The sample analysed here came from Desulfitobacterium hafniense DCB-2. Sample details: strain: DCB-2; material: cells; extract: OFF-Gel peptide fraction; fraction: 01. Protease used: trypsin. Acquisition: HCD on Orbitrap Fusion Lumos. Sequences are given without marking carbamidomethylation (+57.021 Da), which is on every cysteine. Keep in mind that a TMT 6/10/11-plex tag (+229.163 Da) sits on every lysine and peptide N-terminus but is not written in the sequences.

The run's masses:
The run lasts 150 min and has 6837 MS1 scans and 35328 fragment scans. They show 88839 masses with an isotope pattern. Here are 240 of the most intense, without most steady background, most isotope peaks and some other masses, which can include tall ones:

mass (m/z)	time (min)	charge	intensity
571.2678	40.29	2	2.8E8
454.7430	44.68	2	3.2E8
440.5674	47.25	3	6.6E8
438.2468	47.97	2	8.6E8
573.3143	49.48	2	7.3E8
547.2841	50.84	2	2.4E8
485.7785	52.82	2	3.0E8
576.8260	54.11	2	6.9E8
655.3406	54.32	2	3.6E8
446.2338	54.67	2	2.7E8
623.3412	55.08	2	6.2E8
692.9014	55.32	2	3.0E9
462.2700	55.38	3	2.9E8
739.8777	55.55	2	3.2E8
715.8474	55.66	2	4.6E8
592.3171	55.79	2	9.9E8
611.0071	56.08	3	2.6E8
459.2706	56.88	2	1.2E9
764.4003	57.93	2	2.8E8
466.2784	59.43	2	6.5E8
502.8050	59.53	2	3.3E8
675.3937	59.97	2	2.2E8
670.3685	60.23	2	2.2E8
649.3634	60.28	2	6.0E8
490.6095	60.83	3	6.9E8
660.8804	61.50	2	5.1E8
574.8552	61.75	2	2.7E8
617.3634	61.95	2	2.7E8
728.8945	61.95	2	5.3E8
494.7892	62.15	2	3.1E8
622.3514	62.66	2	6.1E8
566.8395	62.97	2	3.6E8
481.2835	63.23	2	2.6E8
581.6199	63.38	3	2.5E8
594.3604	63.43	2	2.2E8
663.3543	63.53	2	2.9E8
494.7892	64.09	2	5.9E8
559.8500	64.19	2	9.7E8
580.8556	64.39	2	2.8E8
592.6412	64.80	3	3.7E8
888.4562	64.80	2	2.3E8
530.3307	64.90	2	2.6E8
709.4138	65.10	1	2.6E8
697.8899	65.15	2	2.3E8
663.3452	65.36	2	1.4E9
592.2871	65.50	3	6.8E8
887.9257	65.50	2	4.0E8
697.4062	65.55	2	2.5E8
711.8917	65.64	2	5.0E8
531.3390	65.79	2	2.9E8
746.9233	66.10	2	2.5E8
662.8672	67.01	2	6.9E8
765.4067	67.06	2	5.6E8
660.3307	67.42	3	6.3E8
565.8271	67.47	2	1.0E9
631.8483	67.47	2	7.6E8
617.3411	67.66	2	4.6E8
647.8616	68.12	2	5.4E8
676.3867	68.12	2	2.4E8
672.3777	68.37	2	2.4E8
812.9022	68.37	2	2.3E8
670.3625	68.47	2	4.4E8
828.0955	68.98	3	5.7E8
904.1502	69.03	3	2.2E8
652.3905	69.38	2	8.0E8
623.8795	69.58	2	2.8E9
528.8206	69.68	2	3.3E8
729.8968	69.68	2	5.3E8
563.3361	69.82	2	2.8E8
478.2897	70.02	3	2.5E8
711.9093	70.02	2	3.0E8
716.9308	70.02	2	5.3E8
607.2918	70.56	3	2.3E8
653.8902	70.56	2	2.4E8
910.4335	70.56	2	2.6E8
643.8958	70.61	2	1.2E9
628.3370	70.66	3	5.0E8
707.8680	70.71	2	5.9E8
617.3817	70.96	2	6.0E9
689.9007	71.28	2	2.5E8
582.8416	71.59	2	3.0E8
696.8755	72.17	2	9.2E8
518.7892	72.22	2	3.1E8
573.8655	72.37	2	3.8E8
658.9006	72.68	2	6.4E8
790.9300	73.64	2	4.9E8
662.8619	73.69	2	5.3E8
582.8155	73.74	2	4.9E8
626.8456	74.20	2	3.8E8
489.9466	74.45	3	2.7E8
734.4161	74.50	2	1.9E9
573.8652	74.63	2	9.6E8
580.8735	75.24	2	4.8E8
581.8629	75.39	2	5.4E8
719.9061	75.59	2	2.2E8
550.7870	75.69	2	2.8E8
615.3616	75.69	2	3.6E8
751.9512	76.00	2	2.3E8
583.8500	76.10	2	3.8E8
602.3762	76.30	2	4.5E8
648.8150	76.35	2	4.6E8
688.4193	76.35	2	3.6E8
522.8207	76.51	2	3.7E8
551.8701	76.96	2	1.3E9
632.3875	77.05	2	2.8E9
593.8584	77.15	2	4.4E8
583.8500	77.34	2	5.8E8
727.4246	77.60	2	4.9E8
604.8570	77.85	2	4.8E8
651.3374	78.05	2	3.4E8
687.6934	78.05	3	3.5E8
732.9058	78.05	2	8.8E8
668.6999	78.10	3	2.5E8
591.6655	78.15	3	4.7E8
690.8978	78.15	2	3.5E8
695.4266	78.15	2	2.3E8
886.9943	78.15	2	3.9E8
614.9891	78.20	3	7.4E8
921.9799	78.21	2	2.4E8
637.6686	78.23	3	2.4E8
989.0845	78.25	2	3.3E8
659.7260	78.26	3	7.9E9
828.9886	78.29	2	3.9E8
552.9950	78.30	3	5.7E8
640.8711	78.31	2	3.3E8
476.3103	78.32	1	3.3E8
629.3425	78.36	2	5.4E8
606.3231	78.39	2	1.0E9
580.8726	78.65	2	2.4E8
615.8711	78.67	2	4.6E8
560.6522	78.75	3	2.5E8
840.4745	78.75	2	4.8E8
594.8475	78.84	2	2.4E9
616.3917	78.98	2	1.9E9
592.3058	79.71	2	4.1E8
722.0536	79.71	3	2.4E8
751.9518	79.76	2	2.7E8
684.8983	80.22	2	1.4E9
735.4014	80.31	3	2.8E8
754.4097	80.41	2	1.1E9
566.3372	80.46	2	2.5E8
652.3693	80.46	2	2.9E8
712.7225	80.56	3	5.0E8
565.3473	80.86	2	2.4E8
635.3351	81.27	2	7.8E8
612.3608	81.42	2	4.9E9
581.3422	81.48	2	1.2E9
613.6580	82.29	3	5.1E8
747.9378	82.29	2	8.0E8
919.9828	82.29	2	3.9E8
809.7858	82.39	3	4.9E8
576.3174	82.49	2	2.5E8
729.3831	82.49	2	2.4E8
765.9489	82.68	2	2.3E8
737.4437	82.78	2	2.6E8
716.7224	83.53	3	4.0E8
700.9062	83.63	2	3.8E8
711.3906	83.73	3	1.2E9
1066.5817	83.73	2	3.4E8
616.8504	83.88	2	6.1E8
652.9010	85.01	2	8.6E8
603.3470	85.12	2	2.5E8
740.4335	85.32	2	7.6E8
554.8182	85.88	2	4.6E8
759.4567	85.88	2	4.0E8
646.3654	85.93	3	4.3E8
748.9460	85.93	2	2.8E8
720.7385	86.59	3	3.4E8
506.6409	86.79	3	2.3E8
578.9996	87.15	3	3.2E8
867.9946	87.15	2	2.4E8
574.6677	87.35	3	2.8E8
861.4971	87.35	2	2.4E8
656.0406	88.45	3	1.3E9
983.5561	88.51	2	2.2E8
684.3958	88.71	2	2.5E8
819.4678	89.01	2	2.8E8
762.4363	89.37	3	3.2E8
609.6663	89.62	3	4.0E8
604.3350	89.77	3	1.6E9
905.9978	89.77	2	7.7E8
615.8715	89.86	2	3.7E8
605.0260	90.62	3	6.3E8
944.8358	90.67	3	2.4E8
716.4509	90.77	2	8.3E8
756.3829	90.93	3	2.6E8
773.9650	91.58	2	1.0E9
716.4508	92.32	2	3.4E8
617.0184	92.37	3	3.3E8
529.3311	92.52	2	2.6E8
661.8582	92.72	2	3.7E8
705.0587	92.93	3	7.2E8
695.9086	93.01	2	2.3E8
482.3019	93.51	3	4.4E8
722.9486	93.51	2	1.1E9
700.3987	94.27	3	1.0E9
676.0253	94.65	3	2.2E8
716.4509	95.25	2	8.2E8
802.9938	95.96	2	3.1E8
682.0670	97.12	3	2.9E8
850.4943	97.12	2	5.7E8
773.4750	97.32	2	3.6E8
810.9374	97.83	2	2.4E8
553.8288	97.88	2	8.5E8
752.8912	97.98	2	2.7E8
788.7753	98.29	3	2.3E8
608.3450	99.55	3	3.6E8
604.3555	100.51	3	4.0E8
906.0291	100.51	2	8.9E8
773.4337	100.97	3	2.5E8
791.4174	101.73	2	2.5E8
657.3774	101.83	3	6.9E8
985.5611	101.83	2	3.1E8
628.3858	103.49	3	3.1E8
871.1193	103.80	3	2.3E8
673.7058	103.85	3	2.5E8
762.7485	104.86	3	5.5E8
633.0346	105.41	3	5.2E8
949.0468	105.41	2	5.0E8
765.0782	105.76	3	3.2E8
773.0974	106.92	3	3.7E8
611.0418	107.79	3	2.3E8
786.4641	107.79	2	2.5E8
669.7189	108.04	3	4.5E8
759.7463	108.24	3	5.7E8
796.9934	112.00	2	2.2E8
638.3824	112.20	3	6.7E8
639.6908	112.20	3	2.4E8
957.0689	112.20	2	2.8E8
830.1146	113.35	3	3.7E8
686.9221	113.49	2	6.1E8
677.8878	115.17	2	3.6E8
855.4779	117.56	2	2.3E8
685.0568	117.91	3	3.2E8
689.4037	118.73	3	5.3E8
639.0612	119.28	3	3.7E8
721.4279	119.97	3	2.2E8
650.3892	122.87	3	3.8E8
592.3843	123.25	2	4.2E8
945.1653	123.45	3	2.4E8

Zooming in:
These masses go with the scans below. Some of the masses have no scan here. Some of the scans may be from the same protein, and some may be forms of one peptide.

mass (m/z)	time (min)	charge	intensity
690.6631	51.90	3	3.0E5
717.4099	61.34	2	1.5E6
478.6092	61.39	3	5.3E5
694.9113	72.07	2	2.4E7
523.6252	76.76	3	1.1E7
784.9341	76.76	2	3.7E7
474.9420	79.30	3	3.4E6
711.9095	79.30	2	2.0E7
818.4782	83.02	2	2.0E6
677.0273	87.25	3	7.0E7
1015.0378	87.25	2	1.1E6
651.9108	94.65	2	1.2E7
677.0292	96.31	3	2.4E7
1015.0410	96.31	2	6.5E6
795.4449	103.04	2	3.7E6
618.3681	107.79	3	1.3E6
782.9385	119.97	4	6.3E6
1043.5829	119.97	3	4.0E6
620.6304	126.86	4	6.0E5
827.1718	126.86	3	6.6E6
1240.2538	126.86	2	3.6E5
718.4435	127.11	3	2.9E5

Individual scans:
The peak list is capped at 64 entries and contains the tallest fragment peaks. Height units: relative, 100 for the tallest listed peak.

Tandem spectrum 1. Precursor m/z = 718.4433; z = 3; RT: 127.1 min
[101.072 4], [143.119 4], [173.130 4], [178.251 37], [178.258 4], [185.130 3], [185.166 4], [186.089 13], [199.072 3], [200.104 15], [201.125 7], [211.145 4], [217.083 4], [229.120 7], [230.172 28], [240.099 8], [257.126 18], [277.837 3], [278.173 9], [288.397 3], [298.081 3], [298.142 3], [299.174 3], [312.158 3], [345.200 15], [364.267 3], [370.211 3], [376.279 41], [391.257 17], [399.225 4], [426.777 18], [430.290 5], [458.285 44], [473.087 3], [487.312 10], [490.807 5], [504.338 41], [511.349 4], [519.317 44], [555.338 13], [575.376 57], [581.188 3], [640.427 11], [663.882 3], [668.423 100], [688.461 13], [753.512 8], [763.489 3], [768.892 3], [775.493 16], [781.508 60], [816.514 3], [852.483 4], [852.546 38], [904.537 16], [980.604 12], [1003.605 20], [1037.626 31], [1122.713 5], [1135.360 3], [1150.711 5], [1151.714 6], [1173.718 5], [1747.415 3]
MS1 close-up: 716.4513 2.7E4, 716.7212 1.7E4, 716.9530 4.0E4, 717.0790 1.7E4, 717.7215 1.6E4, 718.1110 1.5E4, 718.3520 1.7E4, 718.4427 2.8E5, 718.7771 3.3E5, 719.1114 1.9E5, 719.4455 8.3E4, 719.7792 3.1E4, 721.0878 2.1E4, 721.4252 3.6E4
Likeliest peptide: DIPIIAQGIVESLAQK
Est. probability: 99%
Lower-ranked matches: -
Peak assignments: y1 376.28; y2 504.34; y3 575.38; y4 688.46; y5 775.49; y6 904.54; y7 1003.61; y9 1173.72; b1 345.20; b2 458.29; b3 555.34; b4 668.42; b5 781.51; b6 852.55; b7 980.60; b8 1037.63; b9 1150.71; y2-NH3 487.31; a2 430.29; a4 640.43; a5 753.51; a9 1122.71; internal SL-CO 173.13; internal IA 185.13; internal QG 186.09; internal ES-H2O 199.07; internal AQ 200.10; internal SL 201.13; internal IP 211.15; internal ES 217.08; internal VE 229.12; internal AQG 257.13; internal QGI 299.17; internal IAQG 370.21; internal GIVE 399.23; Imm-Q 101.07; cleaved tag 230.17; b9 isotope 1151.71

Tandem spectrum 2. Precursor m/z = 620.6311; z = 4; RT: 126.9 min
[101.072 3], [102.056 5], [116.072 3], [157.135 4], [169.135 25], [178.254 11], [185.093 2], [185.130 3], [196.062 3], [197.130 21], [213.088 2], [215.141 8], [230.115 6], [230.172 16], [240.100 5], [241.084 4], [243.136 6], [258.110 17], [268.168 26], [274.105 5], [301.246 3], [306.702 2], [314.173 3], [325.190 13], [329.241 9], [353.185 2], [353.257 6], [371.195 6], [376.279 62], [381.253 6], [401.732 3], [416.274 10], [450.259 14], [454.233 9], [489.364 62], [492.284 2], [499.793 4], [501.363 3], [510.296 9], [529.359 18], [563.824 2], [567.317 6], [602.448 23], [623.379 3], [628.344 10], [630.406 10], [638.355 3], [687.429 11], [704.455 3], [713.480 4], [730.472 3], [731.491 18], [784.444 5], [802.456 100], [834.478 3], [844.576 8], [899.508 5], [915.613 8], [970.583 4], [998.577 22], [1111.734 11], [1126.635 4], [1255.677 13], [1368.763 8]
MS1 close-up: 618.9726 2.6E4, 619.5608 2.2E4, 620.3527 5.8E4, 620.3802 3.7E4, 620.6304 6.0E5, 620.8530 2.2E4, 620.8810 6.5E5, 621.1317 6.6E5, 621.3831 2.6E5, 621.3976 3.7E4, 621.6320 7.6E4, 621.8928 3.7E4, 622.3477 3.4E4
Likeliest peptide: VSLTGDPVQEIPVALEILK
Est. probability: 99%
Lower-ranked matches: -
Peak assignments: y1 376.28; y2 489.36; y3 602.45; y4 731.49; y5 844.58; y6 915.61; y8 1111.73; b1 329.24; b2 416.27; b3 529.36; b4 630.41; b5 687.43; b6 802.46; b7 899.51; b8 998.58; b9 1126.64; b10 1255.68; b11 1368.76; y4-H2O 713.48; b6-H2O 784.44; a1 301.25; a3 501.36; a8 970.58; internal AL-CO 157.14; internal PV-CO 169.14; internal DP-CO 185.09; internal AL 185.13; internal PV 197.13; internal DP 213.09; internal LT 215.14; internal QE-CO 230.12; internal QE-H2O 240.10; internal EI 243.14; internal QE 258.11; internal PVA 268.17; internal TGD 274.11; internal ALE 314.17; internal PVQ 325.19; internal QEI-H2O 353.19; internal QEI 371.20; internal IPVA 381.25; internal PVQE 454.23; internal PVALE 510.30; internal PVQEI 567.32; internal PVALEI 623.38; Imm-Q 101.07; Imm-E 102.06; cleaved tag 230.17

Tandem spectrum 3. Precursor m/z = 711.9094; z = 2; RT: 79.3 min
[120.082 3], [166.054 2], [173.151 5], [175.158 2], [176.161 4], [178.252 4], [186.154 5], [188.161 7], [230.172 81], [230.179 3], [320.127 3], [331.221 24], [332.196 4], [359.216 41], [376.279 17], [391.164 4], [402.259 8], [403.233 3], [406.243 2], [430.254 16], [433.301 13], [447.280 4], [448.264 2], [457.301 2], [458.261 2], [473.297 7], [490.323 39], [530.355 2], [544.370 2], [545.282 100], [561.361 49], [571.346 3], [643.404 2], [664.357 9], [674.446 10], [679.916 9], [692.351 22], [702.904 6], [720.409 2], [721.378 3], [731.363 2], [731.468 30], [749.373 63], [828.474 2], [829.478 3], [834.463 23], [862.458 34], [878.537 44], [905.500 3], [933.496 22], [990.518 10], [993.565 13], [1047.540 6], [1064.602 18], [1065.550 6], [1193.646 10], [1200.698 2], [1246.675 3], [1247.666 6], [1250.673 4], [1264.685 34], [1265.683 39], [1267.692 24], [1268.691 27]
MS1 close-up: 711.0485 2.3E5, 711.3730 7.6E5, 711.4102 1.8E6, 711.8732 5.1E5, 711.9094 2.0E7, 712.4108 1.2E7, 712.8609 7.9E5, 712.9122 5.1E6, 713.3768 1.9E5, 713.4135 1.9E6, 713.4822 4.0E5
Likeliest peptide: EADFGIAGGK
Est. probability: 99%
Lower-ranked matches: -
Peak assignments: y1 376.28; y2 433.30; y3 490.32; y4 561.36; y5 674.45; y6 731.47; y7 878.54; y8 993.57; y9 1064.60; b1 359.22; b2 430.25; b3 545.28; b4 692.35; b5 749.37; b6 862.46; b7 933.50; b8 990.52; b9 1047.54; y3-NH3 473.30; b5-H2O 731.36; a1 331.22; a2 402.26; a4 664.36; a5 721.38; a6 834.46; a7 905.50; prec-H2O 2+ 702.90; internal DFG 320.13; internal ADFG 391.16; Imm-F 120.08; cleaved tag 230.17

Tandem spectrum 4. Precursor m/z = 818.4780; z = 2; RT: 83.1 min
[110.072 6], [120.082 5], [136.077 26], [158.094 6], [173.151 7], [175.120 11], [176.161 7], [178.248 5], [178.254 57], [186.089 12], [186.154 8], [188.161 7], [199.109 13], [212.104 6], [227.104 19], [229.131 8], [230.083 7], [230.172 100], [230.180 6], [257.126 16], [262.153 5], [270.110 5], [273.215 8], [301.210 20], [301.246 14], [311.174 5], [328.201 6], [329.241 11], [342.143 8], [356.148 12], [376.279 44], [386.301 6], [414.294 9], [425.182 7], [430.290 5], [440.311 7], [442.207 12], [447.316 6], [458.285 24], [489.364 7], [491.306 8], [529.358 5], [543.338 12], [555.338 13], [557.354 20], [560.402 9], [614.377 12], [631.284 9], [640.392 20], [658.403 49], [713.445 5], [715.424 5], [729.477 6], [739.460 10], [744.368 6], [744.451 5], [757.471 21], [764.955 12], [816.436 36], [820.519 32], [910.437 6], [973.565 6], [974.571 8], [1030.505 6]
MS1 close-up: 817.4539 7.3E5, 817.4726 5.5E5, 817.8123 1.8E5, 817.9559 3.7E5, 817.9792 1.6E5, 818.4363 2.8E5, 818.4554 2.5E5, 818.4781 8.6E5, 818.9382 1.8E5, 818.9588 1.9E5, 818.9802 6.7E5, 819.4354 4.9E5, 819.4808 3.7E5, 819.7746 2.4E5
Likeliest peptide: AIETGDPYAIK
Est. probability: 99%
Lower-ranked matches: -
Peak assignments: y1 376.28; y2 489.36; y3 560.40; y5 820.52; b1 301.21; b2 414.29; b3 543.34; b6 816.44; a1 273.22; a2 386.30; internal GDP 270.11; Imm-Y 136.08; cleaved tag 230.17

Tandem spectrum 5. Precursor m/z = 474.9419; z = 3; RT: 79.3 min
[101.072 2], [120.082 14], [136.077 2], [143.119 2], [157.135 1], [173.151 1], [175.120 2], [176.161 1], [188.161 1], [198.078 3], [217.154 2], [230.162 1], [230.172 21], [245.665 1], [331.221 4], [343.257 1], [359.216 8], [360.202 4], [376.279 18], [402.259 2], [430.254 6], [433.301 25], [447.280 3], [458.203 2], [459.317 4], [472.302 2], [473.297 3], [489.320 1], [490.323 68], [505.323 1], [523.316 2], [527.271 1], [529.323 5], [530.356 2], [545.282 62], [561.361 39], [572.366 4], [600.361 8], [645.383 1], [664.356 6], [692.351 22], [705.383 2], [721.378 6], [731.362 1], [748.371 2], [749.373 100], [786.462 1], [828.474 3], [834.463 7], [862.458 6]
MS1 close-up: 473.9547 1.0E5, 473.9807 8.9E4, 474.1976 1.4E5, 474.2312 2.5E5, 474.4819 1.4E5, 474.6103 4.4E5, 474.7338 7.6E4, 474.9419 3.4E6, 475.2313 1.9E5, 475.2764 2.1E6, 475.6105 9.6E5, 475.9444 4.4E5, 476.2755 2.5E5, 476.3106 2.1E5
The same neutral mass as scan 3, at another charge and at about the same time. The peaks in common include scan 3's b3, b4, b5, b6, y1, y2, y3 and y4.
Likeliest peptide: EADFGIAGGK
Est. probability: 99%
Lower-ranked matches: -
Peak assignments: y1 376.28; y2 433.30; y2 2+ 217.15; y3 490.32; y3 2+ 245.67; y4 561.36; b1 359.22; b2 430.25; b3 545.28; b4 692.35; b5 749.37; b6 862.46; y3-NH3 473.30; b3-H2O 527.27; b5-H2O 731.36; a1 331.22; a2 402.26; a4 664.36; a5 721.38; a6 834.46; Imm-F 120.08; cleaved tag 230.17

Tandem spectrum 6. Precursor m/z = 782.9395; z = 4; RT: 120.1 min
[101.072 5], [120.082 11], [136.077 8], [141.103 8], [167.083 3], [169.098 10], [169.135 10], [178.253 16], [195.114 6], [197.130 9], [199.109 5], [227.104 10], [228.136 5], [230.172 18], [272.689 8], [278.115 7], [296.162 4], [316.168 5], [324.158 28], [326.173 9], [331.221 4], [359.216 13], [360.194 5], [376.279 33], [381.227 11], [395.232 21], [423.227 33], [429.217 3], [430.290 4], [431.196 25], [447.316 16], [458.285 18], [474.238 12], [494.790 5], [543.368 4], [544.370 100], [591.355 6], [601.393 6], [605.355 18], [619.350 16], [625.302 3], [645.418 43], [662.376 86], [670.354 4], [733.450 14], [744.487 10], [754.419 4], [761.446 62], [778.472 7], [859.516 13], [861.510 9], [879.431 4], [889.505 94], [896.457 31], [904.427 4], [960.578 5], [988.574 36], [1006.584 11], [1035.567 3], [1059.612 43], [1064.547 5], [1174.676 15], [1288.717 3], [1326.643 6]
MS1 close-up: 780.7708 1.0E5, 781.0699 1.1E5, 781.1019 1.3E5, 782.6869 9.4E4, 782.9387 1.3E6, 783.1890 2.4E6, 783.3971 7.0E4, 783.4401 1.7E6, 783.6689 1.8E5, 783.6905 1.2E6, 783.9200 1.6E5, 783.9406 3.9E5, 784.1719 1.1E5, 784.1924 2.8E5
Likeliest peptide: EVFGVQVAPPEVPVYNPAFDVTPAK
Est. probability: 99%
Lower-ranked matches: -
Peak assignments: y1 376.28; y2 447.32; y3 544.37; y3 2+ 272.69; y4 645.42; y5 744.49; y6 859.52; y7 1006.58; y9 1174.68; y10 1288.72; y17 2+ 1035.57; b1 359.22; b2 458.29; b3 605.36; b4 662.38; b5 761.45; b6 889.51; b7 988.57; b8 1059.61; y7-H2O 2+ 494.79; a1 331.22; a2 430.29; a5 733.45; a6 861.51; a7 960.58; internal AP-CO 141.10; internal AP 169.10; internal VP-CO 169.14; internal PP 195.11; internal VP 197.13; internal TP 199.11; internal PE 227.10; internal VQ 228.14; internal YN 278.12; internal PAF 316.17; internal PPE 324.16; internal PEV 326.17; internal PVY 360.19; internal PPEV 423.23; internal PAFD 431.20; internal PVYN 474.24; internal PPEVPV 619.35; Imm-Q 101.07; Imm-F 120.08; Imm-Y 136.08; cleaved tag 230.17

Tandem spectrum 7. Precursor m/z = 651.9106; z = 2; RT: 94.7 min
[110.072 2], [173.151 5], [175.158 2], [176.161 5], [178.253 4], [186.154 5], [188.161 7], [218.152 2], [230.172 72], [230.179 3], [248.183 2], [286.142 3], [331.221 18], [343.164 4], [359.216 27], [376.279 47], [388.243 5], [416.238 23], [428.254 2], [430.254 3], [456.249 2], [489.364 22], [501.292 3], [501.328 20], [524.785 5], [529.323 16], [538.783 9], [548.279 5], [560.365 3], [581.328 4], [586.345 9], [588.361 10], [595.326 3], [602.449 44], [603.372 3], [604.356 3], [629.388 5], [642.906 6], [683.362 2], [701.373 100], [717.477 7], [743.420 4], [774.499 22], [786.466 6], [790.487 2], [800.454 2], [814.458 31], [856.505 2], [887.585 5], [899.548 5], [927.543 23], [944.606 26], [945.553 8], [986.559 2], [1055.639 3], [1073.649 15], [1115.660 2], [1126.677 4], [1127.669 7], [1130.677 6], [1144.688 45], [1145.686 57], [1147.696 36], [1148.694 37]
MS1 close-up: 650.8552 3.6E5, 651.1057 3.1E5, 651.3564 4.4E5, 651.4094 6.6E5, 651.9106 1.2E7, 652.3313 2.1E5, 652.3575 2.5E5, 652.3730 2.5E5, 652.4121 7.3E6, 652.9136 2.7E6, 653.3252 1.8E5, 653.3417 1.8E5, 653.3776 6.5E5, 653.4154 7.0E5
Likeliest peptide: EGLGDLLK
Est. probability: 99%
Lower-ranked matches: -
Peak assignments: y1 376.28; y2 489.36; y3 602.45; y4 717.48; y5 774.50; y6 887.59; y7 944.61; b1 359.22; b2 416.24; b3 529.32; b4 586.35; b5 701.37; b6 814.46; b7 927.54; b5-H2O 683.36; a1 331.22; a2 388.24; a3 501.33; a6 786.47; a7 899.55; prec-H2O 2+ 642.91; internal LGD 286.14; internal GLGD 343.16; cleaved tag 230.17

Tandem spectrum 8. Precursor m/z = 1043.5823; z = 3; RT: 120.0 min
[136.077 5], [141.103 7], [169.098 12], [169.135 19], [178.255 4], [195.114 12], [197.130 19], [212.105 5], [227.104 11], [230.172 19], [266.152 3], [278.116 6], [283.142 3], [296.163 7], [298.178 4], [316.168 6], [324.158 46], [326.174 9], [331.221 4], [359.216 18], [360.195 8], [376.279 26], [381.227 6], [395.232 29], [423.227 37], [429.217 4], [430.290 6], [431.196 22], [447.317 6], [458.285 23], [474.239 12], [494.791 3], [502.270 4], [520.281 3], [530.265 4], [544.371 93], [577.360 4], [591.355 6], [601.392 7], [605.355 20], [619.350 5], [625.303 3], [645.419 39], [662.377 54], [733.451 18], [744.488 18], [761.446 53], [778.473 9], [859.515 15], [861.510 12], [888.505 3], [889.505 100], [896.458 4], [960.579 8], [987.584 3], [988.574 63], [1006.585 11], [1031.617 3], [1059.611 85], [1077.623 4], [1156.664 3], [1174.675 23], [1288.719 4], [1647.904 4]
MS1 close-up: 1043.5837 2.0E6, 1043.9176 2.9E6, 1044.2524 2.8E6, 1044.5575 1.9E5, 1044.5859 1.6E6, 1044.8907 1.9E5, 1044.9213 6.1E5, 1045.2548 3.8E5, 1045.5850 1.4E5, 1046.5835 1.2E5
The same neutral mass as scan 6, in a different charge state and at about the same time. Shared peaks include scan 6's y2, y3, y4, y5, y6, y7, y9 and y10.
Likeliest peptide: EVFGVQVAPPEVPVYNPAFDVTPAK
Est. probability: 99%
Lower-ranked matches: -
Peak assignments: y1 376.28; y2 447.32; y3 544.37; y4 645.42; y5 744.49; y6 859.52; y7 1006.59; y8 1077.62; y9 1174.68; y10 1288.72; y13 1647.90; b1 359.22; b2 458.29; b3 605.36; b4 662.38; b5 761.45; b6 889.51; b7 988.57; b8 1059.61; b9 1156.66; y7-H2O 2+ 494.79; a1 331.22; a2 430.29; a3 577.36; a5 733.45; a6 861.51; a7 960.58; a8 1031.62; internal AP-CO 141.10; internal AP 169.10; internal VP-CO 169.14; internal PP 195.11; internal VP 197.13; internal NP 212.11; internal PE 227.10; internal APP 266.15; internal YN 278.12; internal NPA 283.14; internal VTP 298.18; internal PAF 316.17; internal PPE 324.16; internal PEV 326.17; internal PVY 360.20; internal PPEV 423.23; internal PAFD 431.20; internal PVYN 474.24; internal PPEVP 520.28; internal PAFDV 530.27; internal PPEVPV 619.35; Imm-Y 136.08; cleaved tag 230.17

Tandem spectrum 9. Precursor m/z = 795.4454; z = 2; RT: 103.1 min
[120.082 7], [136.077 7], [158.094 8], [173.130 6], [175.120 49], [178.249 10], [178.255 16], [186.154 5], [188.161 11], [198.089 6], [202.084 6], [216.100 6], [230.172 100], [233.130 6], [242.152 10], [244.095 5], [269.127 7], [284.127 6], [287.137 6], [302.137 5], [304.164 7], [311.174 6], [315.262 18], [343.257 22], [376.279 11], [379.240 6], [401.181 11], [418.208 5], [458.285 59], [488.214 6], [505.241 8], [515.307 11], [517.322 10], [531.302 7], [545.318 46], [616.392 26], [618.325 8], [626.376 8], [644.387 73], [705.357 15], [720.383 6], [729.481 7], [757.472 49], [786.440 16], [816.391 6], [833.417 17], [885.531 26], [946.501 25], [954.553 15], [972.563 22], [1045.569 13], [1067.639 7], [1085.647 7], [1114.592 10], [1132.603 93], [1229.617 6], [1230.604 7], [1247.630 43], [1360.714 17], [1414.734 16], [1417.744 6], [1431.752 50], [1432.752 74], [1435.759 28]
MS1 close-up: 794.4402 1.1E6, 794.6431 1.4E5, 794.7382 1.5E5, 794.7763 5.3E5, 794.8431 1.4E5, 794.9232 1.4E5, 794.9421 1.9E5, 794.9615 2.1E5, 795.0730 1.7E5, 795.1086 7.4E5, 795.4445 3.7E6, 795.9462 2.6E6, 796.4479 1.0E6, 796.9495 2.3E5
Likeliest peptide: LDSVIQSLSNER
Est. probability: 99%
Lower-ranked matches: -
Peak assignments: y1 175.12; y2 304.16; y3 418.21; y4 505.24; y5 618.33; y6 705.36; y7 833.42; y8 946.50; y9 1045.57; y10 1132.60; y11 1247.63; b1 343.26; b2 458.29; b3 545.32; b4 644.39; b5 757.47; b6 885.53; b7 972.56; b8 1085.65; y1-NH3 158.09; y2-NH3 287.14; y3-NH3 401.18; y4-NH3 488.21; y7-NH3 816.39; y10-H2O 1114.59; y11-H2O 1229.62; y11-NH3 1230.60; b4-H2O 626.38; b7-H2O 954.55; b8-H2O 1067.64; a1 315.26; a3 517.32; a4 616.39; a5 729.48; prec-H2O 2+ 786.44; internal QS-H2O 198.09; internal SN 202.08; internal QS 216.10; internal IQ 242.15; internal NE 244.10; internal DSV-H2O 284.13; internal DSV 302.14; cleaved tag 230.17

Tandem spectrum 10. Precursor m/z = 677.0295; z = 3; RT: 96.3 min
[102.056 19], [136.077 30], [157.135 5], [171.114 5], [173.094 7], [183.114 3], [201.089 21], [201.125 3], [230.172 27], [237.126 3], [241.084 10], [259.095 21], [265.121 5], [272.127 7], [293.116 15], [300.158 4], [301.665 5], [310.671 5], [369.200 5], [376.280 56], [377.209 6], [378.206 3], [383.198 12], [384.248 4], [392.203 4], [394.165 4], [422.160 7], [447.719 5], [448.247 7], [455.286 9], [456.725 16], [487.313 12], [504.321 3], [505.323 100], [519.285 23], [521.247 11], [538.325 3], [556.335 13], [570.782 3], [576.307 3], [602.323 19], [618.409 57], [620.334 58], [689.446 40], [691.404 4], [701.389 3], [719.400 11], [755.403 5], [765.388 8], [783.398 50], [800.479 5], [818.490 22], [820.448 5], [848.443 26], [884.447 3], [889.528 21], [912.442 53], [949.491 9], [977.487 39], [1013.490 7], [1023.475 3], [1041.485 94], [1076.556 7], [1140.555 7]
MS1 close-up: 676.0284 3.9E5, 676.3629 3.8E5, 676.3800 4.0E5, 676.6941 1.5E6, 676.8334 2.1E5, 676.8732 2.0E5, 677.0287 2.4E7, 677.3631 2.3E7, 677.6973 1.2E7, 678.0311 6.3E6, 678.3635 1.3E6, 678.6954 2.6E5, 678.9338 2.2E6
Likeliest peptide: M(ox)AATYEEVAEAIEK
Est. probability: 99%
Lower-ranked matches: -
Peak assignments: y1 376.28; y2 505.32; y3 618.41; y4 689.45; y5 818.49; y6 889.53; b1 377.21; b2 448.25; b3 519.29; b4 620.33; b5 783.40; b6 912.44; b7 1041.49; b8 1140.56; y2-H2O 487.31; y5-H2O 800.48; b2-CH4SO 384.25; b3-CH4SO 455.29; b4-CH4SO 556.34; b4-H2O 602.32; b5-CH4SO 719.40; b5-H2O 765.39; b6-CH4SO 848.44; b7-CH4SO 977.49; b7-H2O 1023.48; b8-CH4SO 1076.56; a5 755.40; a6 884.45; a7 1013.49; internal VA 171.11; internal AT 173.09; internal AE 201.09; internal TY-CO 237.13; internal EE-H2O 241.08; internal EE 259.10; internal TY 265.12; internal AEA 272.13; internal YE 293.12; internal EVA 300.16; internal TYE 394.17; internal YEE 422.16; Imm-E 102.06; Imm-Y 136.08; cleaved tag 230.17

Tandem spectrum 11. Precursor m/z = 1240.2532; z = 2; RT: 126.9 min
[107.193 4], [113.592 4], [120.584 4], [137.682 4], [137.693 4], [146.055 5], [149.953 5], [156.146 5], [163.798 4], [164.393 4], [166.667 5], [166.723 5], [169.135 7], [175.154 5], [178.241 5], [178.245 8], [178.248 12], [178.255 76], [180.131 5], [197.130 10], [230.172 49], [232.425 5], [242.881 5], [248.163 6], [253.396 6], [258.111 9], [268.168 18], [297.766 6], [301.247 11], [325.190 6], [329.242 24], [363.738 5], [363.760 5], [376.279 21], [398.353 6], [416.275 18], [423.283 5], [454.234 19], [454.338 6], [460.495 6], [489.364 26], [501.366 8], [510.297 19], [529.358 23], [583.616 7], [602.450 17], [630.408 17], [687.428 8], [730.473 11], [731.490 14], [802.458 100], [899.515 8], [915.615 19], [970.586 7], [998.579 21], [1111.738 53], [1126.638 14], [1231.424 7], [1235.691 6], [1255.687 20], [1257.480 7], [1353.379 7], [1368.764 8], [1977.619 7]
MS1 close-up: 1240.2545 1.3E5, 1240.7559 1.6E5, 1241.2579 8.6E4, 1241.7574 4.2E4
Same neutral mass as scan 2, in a different charge state and at about the same time. Shared peaks include that scan's b10, b11, y1, y2, y3, y4, y6 and y8.
Likeliest peptide: VSLTGDPVQEIPVALEILK
Est. probability: 99%
Lower-ranked matches: -
Peak assignments: y1 376.28; y2 489.36; y3 602.45; y4 731.49; y6 915.62; y8 1111.74; b1 329.24; b2 416.28; b3 529.36; b4 630.41; b5 687.43; b6 802.46; b7 899.52; b8 998.58; b9 1126.64; b10 1255.69; b11 1368.76; a1 301.25; a3 501.37; a8 970.59; internal PV-CO 169.14; internal PV 197.13; internal QE 258.11; internal PVA 268.17; internal PVQ 325.19; internal PVQE 454.23; internal PVALE 510.30; cleaved tag 230.17

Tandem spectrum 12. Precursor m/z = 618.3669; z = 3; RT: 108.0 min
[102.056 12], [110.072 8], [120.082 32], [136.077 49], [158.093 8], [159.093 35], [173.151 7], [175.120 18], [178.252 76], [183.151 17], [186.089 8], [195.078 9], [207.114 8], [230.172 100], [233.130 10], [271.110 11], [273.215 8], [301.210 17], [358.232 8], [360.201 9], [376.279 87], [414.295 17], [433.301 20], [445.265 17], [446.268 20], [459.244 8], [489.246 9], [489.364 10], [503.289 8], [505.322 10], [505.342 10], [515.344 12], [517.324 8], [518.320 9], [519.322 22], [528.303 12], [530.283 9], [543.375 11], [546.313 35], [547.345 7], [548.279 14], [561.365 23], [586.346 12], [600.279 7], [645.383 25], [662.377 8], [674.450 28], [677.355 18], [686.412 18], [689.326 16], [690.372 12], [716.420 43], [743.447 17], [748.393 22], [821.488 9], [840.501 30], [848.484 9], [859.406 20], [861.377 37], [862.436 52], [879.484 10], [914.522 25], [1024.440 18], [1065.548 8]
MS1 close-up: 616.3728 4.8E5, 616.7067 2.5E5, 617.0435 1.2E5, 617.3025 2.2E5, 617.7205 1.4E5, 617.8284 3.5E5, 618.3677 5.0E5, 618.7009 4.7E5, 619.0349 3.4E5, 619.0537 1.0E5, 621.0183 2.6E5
Likeliest peptide: ALTGNLDVPGGDLLIR
Est. probability: 90%
Lower-ranked matches: -
Peak assignments: y1 175.12; y7 743.45; y8 840.50; b1 301.21; b2 414.30; b3 515.34; b5 686.41; b7 914.52; y1-NH3 158.09; a1 273.22; cleaved tag 230.17

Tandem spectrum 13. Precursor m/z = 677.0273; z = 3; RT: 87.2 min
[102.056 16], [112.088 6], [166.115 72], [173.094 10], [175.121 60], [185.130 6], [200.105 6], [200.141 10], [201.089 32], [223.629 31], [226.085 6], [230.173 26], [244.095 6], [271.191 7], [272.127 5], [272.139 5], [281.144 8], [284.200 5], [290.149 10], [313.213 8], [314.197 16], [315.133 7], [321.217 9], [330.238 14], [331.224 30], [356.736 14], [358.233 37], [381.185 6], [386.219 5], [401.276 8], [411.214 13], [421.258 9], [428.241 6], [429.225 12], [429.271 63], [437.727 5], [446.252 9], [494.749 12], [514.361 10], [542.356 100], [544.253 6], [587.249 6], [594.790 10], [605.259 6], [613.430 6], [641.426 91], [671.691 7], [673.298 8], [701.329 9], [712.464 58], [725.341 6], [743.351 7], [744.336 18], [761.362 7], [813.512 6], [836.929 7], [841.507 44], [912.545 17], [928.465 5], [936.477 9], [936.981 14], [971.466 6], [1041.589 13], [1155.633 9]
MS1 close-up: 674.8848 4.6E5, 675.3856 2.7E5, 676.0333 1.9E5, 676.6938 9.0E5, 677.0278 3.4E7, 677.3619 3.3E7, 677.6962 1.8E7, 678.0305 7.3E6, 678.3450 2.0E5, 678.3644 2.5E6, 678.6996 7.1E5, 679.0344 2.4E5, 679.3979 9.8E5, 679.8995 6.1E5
Likeliest peptide: QALVAEAENIAEDDRR
Est. probability: 99%
Lower-ranked matches: -
Peak assignments: y1 175.12; y2 331.22; y2 2+ 166.12; y3 446.25; y3 2+ 223.63; y4 2+ 281.14; y6 761.36; y6 2+ 381.19; y7 2+ 437.73; y8 2+ 494.75; y10 2+ 594.79; b1 358.23; b2 429.27; b3 542.36; b4 641.43; b5 712.46; b6 841.51; b7 912.55; b8 1041.59; b9 1155.63; y2-H2O 313.21; y2-NH3 314.20; y3-H2O 428.24; y3-NH3 429.23; y4-NH3 544.25; y4-H2O 2+ 272.14; y5-NH3 673.30; y6-H2O 743.35; y6-NH3 744.34; y8-NH3 971.47; a1 330.24; a2 401.28; a3 514.36; a4 613.43; a6 813.51; internal AE-CO 173.09; internal AL 185.13; internal AE 201.09; internal EN-H2O 226.09; internal EN 244.10; internal AEA 272.13; internal ALV 284.20; internal AEN 315.13; Imm-E 102.06; Imm-R-NH3 112.09; cleaved tag 230.17

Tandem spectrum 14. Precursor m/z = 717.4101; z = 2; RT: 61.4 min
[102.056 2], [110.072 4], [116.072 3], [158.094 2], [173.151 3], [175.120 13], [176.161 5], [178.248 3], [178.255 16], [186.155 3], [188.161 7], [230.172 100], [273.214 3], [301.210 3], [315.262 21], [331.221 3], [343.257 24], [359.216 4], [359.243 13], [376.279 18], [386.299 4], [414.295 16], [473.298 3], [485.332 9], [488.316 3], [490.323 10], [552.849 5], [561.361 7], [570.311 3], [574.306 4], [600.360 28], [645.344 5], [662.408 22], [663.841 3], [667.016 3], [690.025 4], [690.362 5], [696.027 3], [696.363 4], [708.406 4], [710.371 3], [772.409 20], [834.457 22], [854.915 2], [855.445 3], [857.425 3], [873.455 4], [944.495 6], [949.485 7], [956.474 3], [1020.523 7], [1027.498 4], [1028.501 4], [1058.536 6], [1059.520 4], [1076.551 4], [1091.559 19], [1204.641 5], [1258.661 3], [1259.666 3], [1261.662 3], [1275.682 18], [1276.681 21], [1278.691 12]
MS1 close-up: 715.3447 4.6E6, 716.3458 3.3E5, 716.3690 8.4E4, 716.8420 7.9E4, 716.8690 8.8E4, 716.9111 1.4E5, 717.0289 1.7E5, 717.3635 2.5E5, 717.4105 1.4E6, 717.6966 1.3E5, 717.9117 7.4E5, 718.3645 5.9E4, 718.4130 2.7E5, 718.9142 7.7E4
Likeliest peptide: IAAN(deam)GDTANK
Est. probability: 99%
Lower-ranked matches: -
Peak assignments: y1 376.28; y2 490.32; y3 561.36; y4 662.41; y6 834.46; y7 949.49; y8 1020.52; y9 1091.56; b1 343.26; b2 414.30; b3 485.33; b4 600.36; b6 772.41; b7 873.46; b8 944.50; b9 1058.54; y2-NH3 473.30; b7-H2O 855.45; a1 315.26; a2 386.30; prec-H2O 2+ 708.41; cleaved tag 230.17

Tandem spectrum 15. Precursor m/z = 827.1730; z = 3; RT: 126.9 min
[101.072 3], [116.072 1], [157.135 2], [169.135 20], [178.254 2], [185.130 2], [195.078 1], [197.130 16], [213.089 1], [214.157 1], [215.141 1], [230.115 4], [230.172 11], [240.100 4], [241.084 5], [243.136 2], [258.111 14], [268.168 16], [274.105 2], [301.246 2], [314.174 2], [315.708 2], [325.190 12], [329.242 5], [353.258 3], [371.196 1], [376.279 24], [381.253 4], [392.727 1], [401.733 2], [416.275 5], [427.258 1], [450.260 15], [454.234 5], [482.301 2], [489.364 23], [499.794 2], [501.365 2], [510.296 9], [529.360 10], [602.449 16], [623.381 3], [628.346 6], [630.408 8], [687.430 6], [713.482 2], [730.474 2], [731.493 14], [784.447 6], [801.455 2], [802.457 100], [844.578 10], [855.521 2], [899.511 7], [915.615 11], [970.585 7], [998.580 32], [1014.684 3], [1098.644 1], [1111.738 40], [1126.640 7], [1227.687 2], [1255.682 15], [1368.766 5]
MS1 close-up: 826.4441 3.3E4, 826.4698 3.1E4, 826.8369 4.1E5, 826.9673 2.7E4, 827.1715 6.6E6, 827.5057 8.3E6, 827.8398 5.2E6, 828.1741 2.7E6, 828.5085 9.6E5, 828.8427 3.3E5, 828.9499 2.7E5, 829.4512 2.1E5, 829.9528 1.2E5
Same neutral mass as scan 2, in a different charge state and at about the same time. Recurring here: that scan's b11, y1, y2, y3, y4, y5, y6 and y8.
Likeliest peptide: VSLTGDPVQEIPVALEILK
Est. probability: 99%
Lower-ranked matches: -
Peak assignments: y1 376.28; y2 489.36; y3 602.45; y4 731.49; y5 844.58; y6 915.62; y7 1014.68; y8 1111.74; b1 329.24; b2 416.28; b3 529.36; b4 630.41; b5 687.43; b6 802.46; b7 899.51; b8 998.58; b9 1126.64; b10 1255.68; b11 1368.77; y4-H2O 713.48; b6-H2O 784.45; a1 301.25; a3 501.37; a8 970.59; a9 1098.64; a10 1227.69; internal AL-CO 157.14; internal PV-CO 169.14; internal AL 185.13; internal PV 197.13; internal DP 213.09; internal LT 215.14; internal QE-CO 230.12; internal QE-H2O 240.10; internal EI 243.14; internal QE 258.11; internal PVA 268.17; internal TGD 274.11; internal ALE 314.17; internal PVQ 325.19; internal QEI 371.20; internal IPVA 381.25; internal ALEI 427.26; internal PVQE 454.23; internal PVALE 510.30; internal PVALEI 623.38; Imm-Q 101.07; cleaved tag 230.17

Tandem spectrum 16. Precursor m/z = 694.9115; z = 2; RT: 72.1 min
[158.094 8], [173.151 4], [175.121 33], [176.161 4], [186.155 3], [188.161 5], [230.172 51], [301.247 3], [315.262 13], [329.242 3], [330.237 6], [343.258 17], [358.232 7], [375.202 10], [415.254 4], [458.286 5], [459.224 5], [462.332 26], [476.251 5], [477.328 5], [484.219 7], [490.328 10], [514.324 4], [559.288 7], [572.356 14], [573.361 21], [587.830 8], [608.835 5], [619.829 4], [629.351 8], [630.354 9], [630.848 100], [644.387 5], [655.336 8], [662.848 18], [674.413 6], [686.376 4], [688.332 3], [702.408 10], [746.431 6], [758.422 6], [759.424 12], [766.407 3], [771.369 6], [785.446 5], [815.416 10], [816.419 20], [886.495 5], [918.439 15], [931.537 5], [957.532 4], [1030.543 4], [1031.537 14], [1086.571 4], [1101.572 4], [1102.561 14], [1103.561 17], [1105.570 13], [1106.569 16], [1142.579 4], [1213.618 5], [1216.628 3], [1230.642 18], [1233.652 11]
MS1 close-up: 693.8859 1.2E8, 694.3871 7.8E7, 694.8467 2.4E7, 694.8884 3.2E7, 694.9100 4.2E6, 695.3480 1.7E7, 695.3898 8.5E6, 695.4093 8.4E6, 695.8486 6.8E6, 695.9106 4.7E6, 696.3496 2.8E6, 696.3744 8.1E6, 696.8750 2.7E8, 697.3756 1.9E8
Likeliest peptide: VEPIEDTK
Est. probability: 90%
Lower-ranked matches: -
Peak assignments: y2 477.33; y6 931.54; b1 329.24; b2 458.29; a1 301.25; cleaved tag 230.17

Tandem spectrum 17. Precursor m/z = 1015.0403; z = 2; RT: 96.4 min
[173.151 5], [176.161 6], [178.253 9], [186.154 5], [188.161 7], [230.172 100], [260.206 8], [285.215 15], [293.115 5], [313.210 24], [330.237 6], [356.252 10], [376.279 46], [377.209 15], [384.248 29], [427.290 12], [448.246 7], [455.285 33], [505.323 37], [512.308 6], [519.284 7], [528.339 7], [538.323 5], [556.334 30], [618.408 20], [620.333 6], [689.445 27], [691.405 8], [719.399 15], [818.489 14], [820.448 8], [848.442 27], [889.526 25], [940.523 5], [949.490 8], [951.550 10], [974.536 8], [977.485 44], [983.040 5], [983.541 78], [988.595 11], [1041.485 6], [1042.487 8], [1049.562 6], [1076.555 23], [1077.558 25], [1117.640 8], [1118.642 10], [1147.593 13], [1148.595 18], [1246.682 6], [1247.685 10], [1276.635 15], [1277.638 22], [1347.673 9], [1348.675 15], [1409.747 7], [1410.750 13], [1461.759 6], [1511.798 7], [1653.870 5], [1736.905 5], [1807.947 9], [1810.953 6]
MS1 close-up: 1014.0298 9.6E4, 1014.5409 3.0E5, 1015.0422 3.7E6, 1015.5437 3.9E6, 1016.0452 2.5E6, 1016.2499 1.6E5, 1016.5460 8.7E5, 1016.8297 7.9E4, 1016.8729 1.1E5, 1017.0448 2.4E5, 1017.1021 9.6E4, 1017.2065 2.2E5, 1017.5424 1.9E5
The same neutral mass as scan 10, in a different charge state and at about the same time. Recurring here: scan 10's b4, b7, y1, y2, y3, y4, y5 and y6.
Likeliest peptide: M(ox)AATYEEVAEAIEK
Est. probability: 99%
Lower-ranked matches: -
Peak assignments: y1 376.28; y2 505.32; y3 618.41; y4 689.45; y5 818.49; y6 889.53; y7 988.60; y8 1117.64; y9 1246.68; y10 1409.75; b1 377.21; b2 448.25; b3 519.28; b4 620.33; b7 1041.49; b2-CH4SO 384.25; b3-CH4SO 455.29; b4-CH4SO 556.33; b5-CH4SO 719.40; b6-CH4SO 848.44; b7-CH4SO 977.49; b8-CH4SO 1076.56; b9-CH4SO 1147.59; b10-CH4SO 1276.64; b11-CH4SO 1347.67; prec-CH4SO 2+ 983.04; cleaved tag 230.17; b8-CH4SO isotope 1077.56; y8 isotope 1118.64; b9-CH4SO isotope 1148.60; b10-CH4SO isotope 1277.64

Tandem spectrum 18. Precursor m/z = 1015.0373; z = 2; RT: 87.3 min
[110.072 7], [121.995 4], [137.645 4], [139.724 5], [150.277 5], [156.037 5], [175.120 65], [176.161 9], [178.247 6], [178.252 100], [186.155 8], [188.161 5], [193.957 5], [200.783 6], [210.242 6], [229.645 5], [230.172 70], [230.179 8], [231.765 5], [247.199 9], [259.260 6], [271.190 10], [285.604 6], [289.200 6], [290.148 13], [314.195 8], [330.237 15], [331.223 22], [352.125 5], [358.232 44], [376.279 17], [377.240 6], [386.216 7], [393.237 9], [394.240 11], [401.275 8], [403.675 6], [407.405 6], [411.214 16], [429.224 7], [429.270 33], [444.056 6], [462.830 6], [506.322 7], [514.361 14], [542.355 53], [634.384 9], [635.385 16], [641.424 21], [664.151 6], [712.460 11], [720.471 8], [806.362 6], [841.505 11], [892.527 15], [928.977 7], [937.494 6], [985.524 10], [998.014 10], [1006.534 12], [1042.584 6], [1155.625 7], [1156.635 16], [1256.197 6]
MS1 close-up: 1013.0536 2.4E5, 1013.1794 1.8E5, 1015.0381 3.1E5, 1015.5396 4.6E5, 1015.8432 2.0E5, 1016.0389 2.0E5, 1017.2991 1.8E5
The same neutral mass as scan 13, at another charge and at about the same time. Recurring here: that scan's b2, b3, b4, b5, b6, b9, y1 and y2.
Likeliest peptide: QALVAEAENIAEDDRR
Est. probability: 99%
Lower-ranked matches: -
Peak assignments: y1 175.12; y2 331.22; b1 358.23; b2 429.27; b3 542.36; b4 641.42; b5 712.46; b6 841.51; b9 1155.63; y2-NH3 314.20; y3-NH3 429.22; a1 330.24; a2 401.28; a3 514.36; cleaved tag 230.17

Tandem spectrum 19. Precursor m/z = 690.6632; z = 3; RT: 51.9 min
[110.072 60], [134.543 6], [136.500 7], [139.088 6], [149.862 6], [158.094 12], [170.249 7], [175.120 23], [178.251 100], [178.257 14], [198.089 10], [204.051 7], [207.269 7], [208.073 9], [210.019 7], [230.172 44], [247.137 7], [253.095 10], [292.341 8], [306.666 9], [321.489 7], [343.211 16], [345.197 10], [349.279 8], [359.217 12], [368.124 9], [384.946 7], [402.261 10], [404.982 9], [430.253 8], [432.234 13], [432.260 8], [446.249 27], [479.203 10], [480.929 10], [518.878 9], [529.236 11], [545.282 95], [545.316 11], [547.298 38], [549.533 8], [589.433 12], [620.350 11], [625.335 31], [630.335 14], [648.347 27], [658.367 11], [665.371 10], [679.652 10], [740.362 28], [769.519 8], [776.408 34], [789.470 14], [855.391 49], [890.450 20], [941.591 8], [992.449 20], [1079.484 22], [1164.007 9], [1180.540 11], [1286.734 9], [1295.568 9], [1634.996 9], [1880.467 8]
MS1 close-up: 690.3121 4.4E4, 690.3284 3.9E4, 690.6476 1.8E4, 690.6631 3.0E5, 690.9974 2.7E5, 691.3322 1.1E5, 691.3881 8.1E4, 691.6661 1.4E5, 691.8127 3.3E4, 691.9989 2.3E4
Likeliest peptide: SETTQNTSHDDYSLSR
Est. probability: 99%
Lower-ranked matches: -
Peak assignments: y1 175.12; y5 625.34; y6 740.36; y7 855.39; y8 992.45; y9 1079.48; y10 1180.54; b2 446.25; b3 547.30; b4 648.35; b5 776.41; b6 890.45; y1-NH3 158.09; b4-H2O 630.34; a4 620.35; internal HDD 368.12; Imm-H 110.07; cleaved tag 230.17

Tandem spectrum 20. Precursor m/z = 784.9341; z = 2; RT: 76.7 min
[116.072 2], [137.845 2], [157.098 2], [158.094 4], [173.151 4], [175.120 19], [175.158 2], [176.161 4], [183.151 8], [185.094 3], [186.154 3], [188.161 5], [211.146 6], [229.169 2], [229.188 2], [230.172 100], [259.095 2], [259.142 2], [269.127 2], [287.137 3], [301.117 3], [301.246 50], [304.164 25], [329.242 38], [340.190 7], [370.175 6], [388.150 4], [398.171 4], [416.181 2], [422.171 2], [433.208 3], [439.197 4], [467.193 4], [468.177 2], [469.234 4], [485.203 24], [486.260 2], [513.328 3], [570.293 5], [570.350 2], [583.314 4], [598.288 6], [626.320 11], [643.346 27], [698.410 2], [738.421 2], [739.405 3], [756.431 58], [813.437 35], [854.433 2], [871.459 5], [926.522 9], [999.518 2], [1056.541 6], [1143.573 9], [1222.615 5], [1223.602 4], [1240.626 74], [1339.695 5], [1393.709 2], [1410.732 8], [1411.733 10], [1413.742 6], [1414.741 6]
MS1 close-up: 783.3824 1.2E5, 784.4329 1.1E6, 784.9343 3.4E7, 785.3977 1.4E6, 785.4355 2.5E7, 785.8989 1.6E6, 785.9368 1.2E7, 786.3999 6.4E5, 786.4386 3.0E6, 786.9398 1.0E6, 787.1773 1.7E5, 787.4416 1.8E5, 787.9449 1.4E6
Likeliest peptide: VPSGQDIPIEER
Est. probability: 99%
Lower-ranked matches: -
Peak assignments: y1 175.12; y2 304.16; y3 433.21; y5 643.35; y6 756.43; y7 871.46; y8 999.52; y9 1056.54; y10 1143.57; y11 1240.63; b1 329.24; b3 513.33; b4 570.35; b5 698.41; b6 813.44; b7 926.52; y1-NH3 158.09; y2-NH3 287.14; y3-NH3 416.18; y5-NH3 626.32; y6-H2O 738.42; y6-NH3 739.41; y7-NH3 854.43; y11-H2O 1222.62; y11-NH3 1223.60; a1 301.25; internal PS-CO 157.10; internal IP-CO 183.15; internal PS 185.09; internal IP 211.15; internal EE 259.10; internal GQD 301.12; internal PIE 340.19; internal PSGQ 370.18; internal SGQD 388.15; internal PIEE 469.23; internal PSGQD 485.20; internal PSGQDI 598.29; cleaved tag 230.17

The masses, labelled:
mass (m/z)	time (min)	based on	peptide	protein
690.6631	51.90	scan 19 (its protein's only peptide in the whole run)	SETTQNTSHDDYSLSR	Permease for cytosine/purines uracil thiamine allantoin (B8FSM1) (rests on one peptide)
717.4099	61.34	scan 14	IAAN(deam)GDTANK	mtnA
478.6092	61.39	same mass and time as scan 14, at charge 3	IAAN(deam)GDTANK	mtnA
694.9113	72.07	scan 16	VEPIEDTK	Type IV pilus assembly PilZ (B8FTP8)
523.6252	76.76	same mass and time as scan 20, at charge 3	VPSGQDIPIEER	mtnA
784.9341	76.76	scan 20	VPSGQDIPIEER	mtnA
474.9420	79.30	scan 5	EADFGIAGGK	ispG
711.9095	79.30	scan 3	EADFGIAGGK	ispG
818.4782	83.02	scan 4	AIETGDPYAIK	Molybdopterin oxidoreductase (B8FQQ8)
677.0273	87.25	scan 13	QALVAEAENIAEDDRR	mtnA
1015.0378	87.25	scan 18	QALVAEAENIAEDDRR	mtnA
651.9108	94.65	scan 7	EGLGDLLK	Type IV pilus assembly PilZ (B8FTP8)
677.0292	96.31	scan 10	M(ox)AATYEEVAEAIEK	mtnA
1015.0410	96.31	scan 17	M(ox)AATYEEVAEAIEK	mtnA
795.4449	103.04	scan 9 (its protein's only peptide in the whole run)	LDSVIQSLSNER	DUF2089 domain-containing protein (B8FZS2) (rests on one peptide)
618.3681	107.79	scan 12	ALTGNLDVPGGDLLIR	Molybdopterin oxidoreductase (B8FQQ8)
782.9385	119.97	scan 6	EVFGVQVAPPEVPVYNPAFDVTPAK	mtnA
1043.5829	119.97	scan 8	EVFGVQVAPPEVPVYNPAFDVTPAK	mtnA
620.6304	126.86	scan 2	VSLTGDPVQEIPVALEILK	ispG
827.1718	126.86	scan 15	VSLTGDPVQEIPVALEILK	ispG
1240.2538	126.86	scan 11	VSLTGDPVQEIPVALEILK	ispG
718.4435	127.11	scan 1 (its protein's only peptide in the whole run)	DIPIIAQGIVESLAQK	Cyclic nucleotide-binding protein (B8G1E0) (rests on one peptide)

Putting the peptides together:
- Scans 2, 3, 5, 11 and 15: 2 peptides of 4-hydroxy-3-methylbut-2-en-1-yl diphosphate synthase (flavodoxin) (ispG, B8FR29). These scans cover residues 232-250 and 312-321 of its 364 residues.
- Scans 4 and 12: 2 peptides of Molybdopterin oxidoreductase (Dhaf_1907, B8FQQ8). These scans cover residues 361-376 and 426-436 of its 794 residues.
- Scans 6, 8, 10, 13, 14, 17, 18 and 20: 5 peptides of Methylthioribose-1-phosphate isomerase (mtnA, B8FRM1). These scans cover residues 27-40, 117-132, 237-246, 276-287 and 294-318 of its 345 residues.
- Scans 7 and 16: 2 peptides of Type IV pilus assembly PilZ (Dhaf_4131, B8FTP8). These scans cover residues 119-126 and 171-178 of its 214 residues.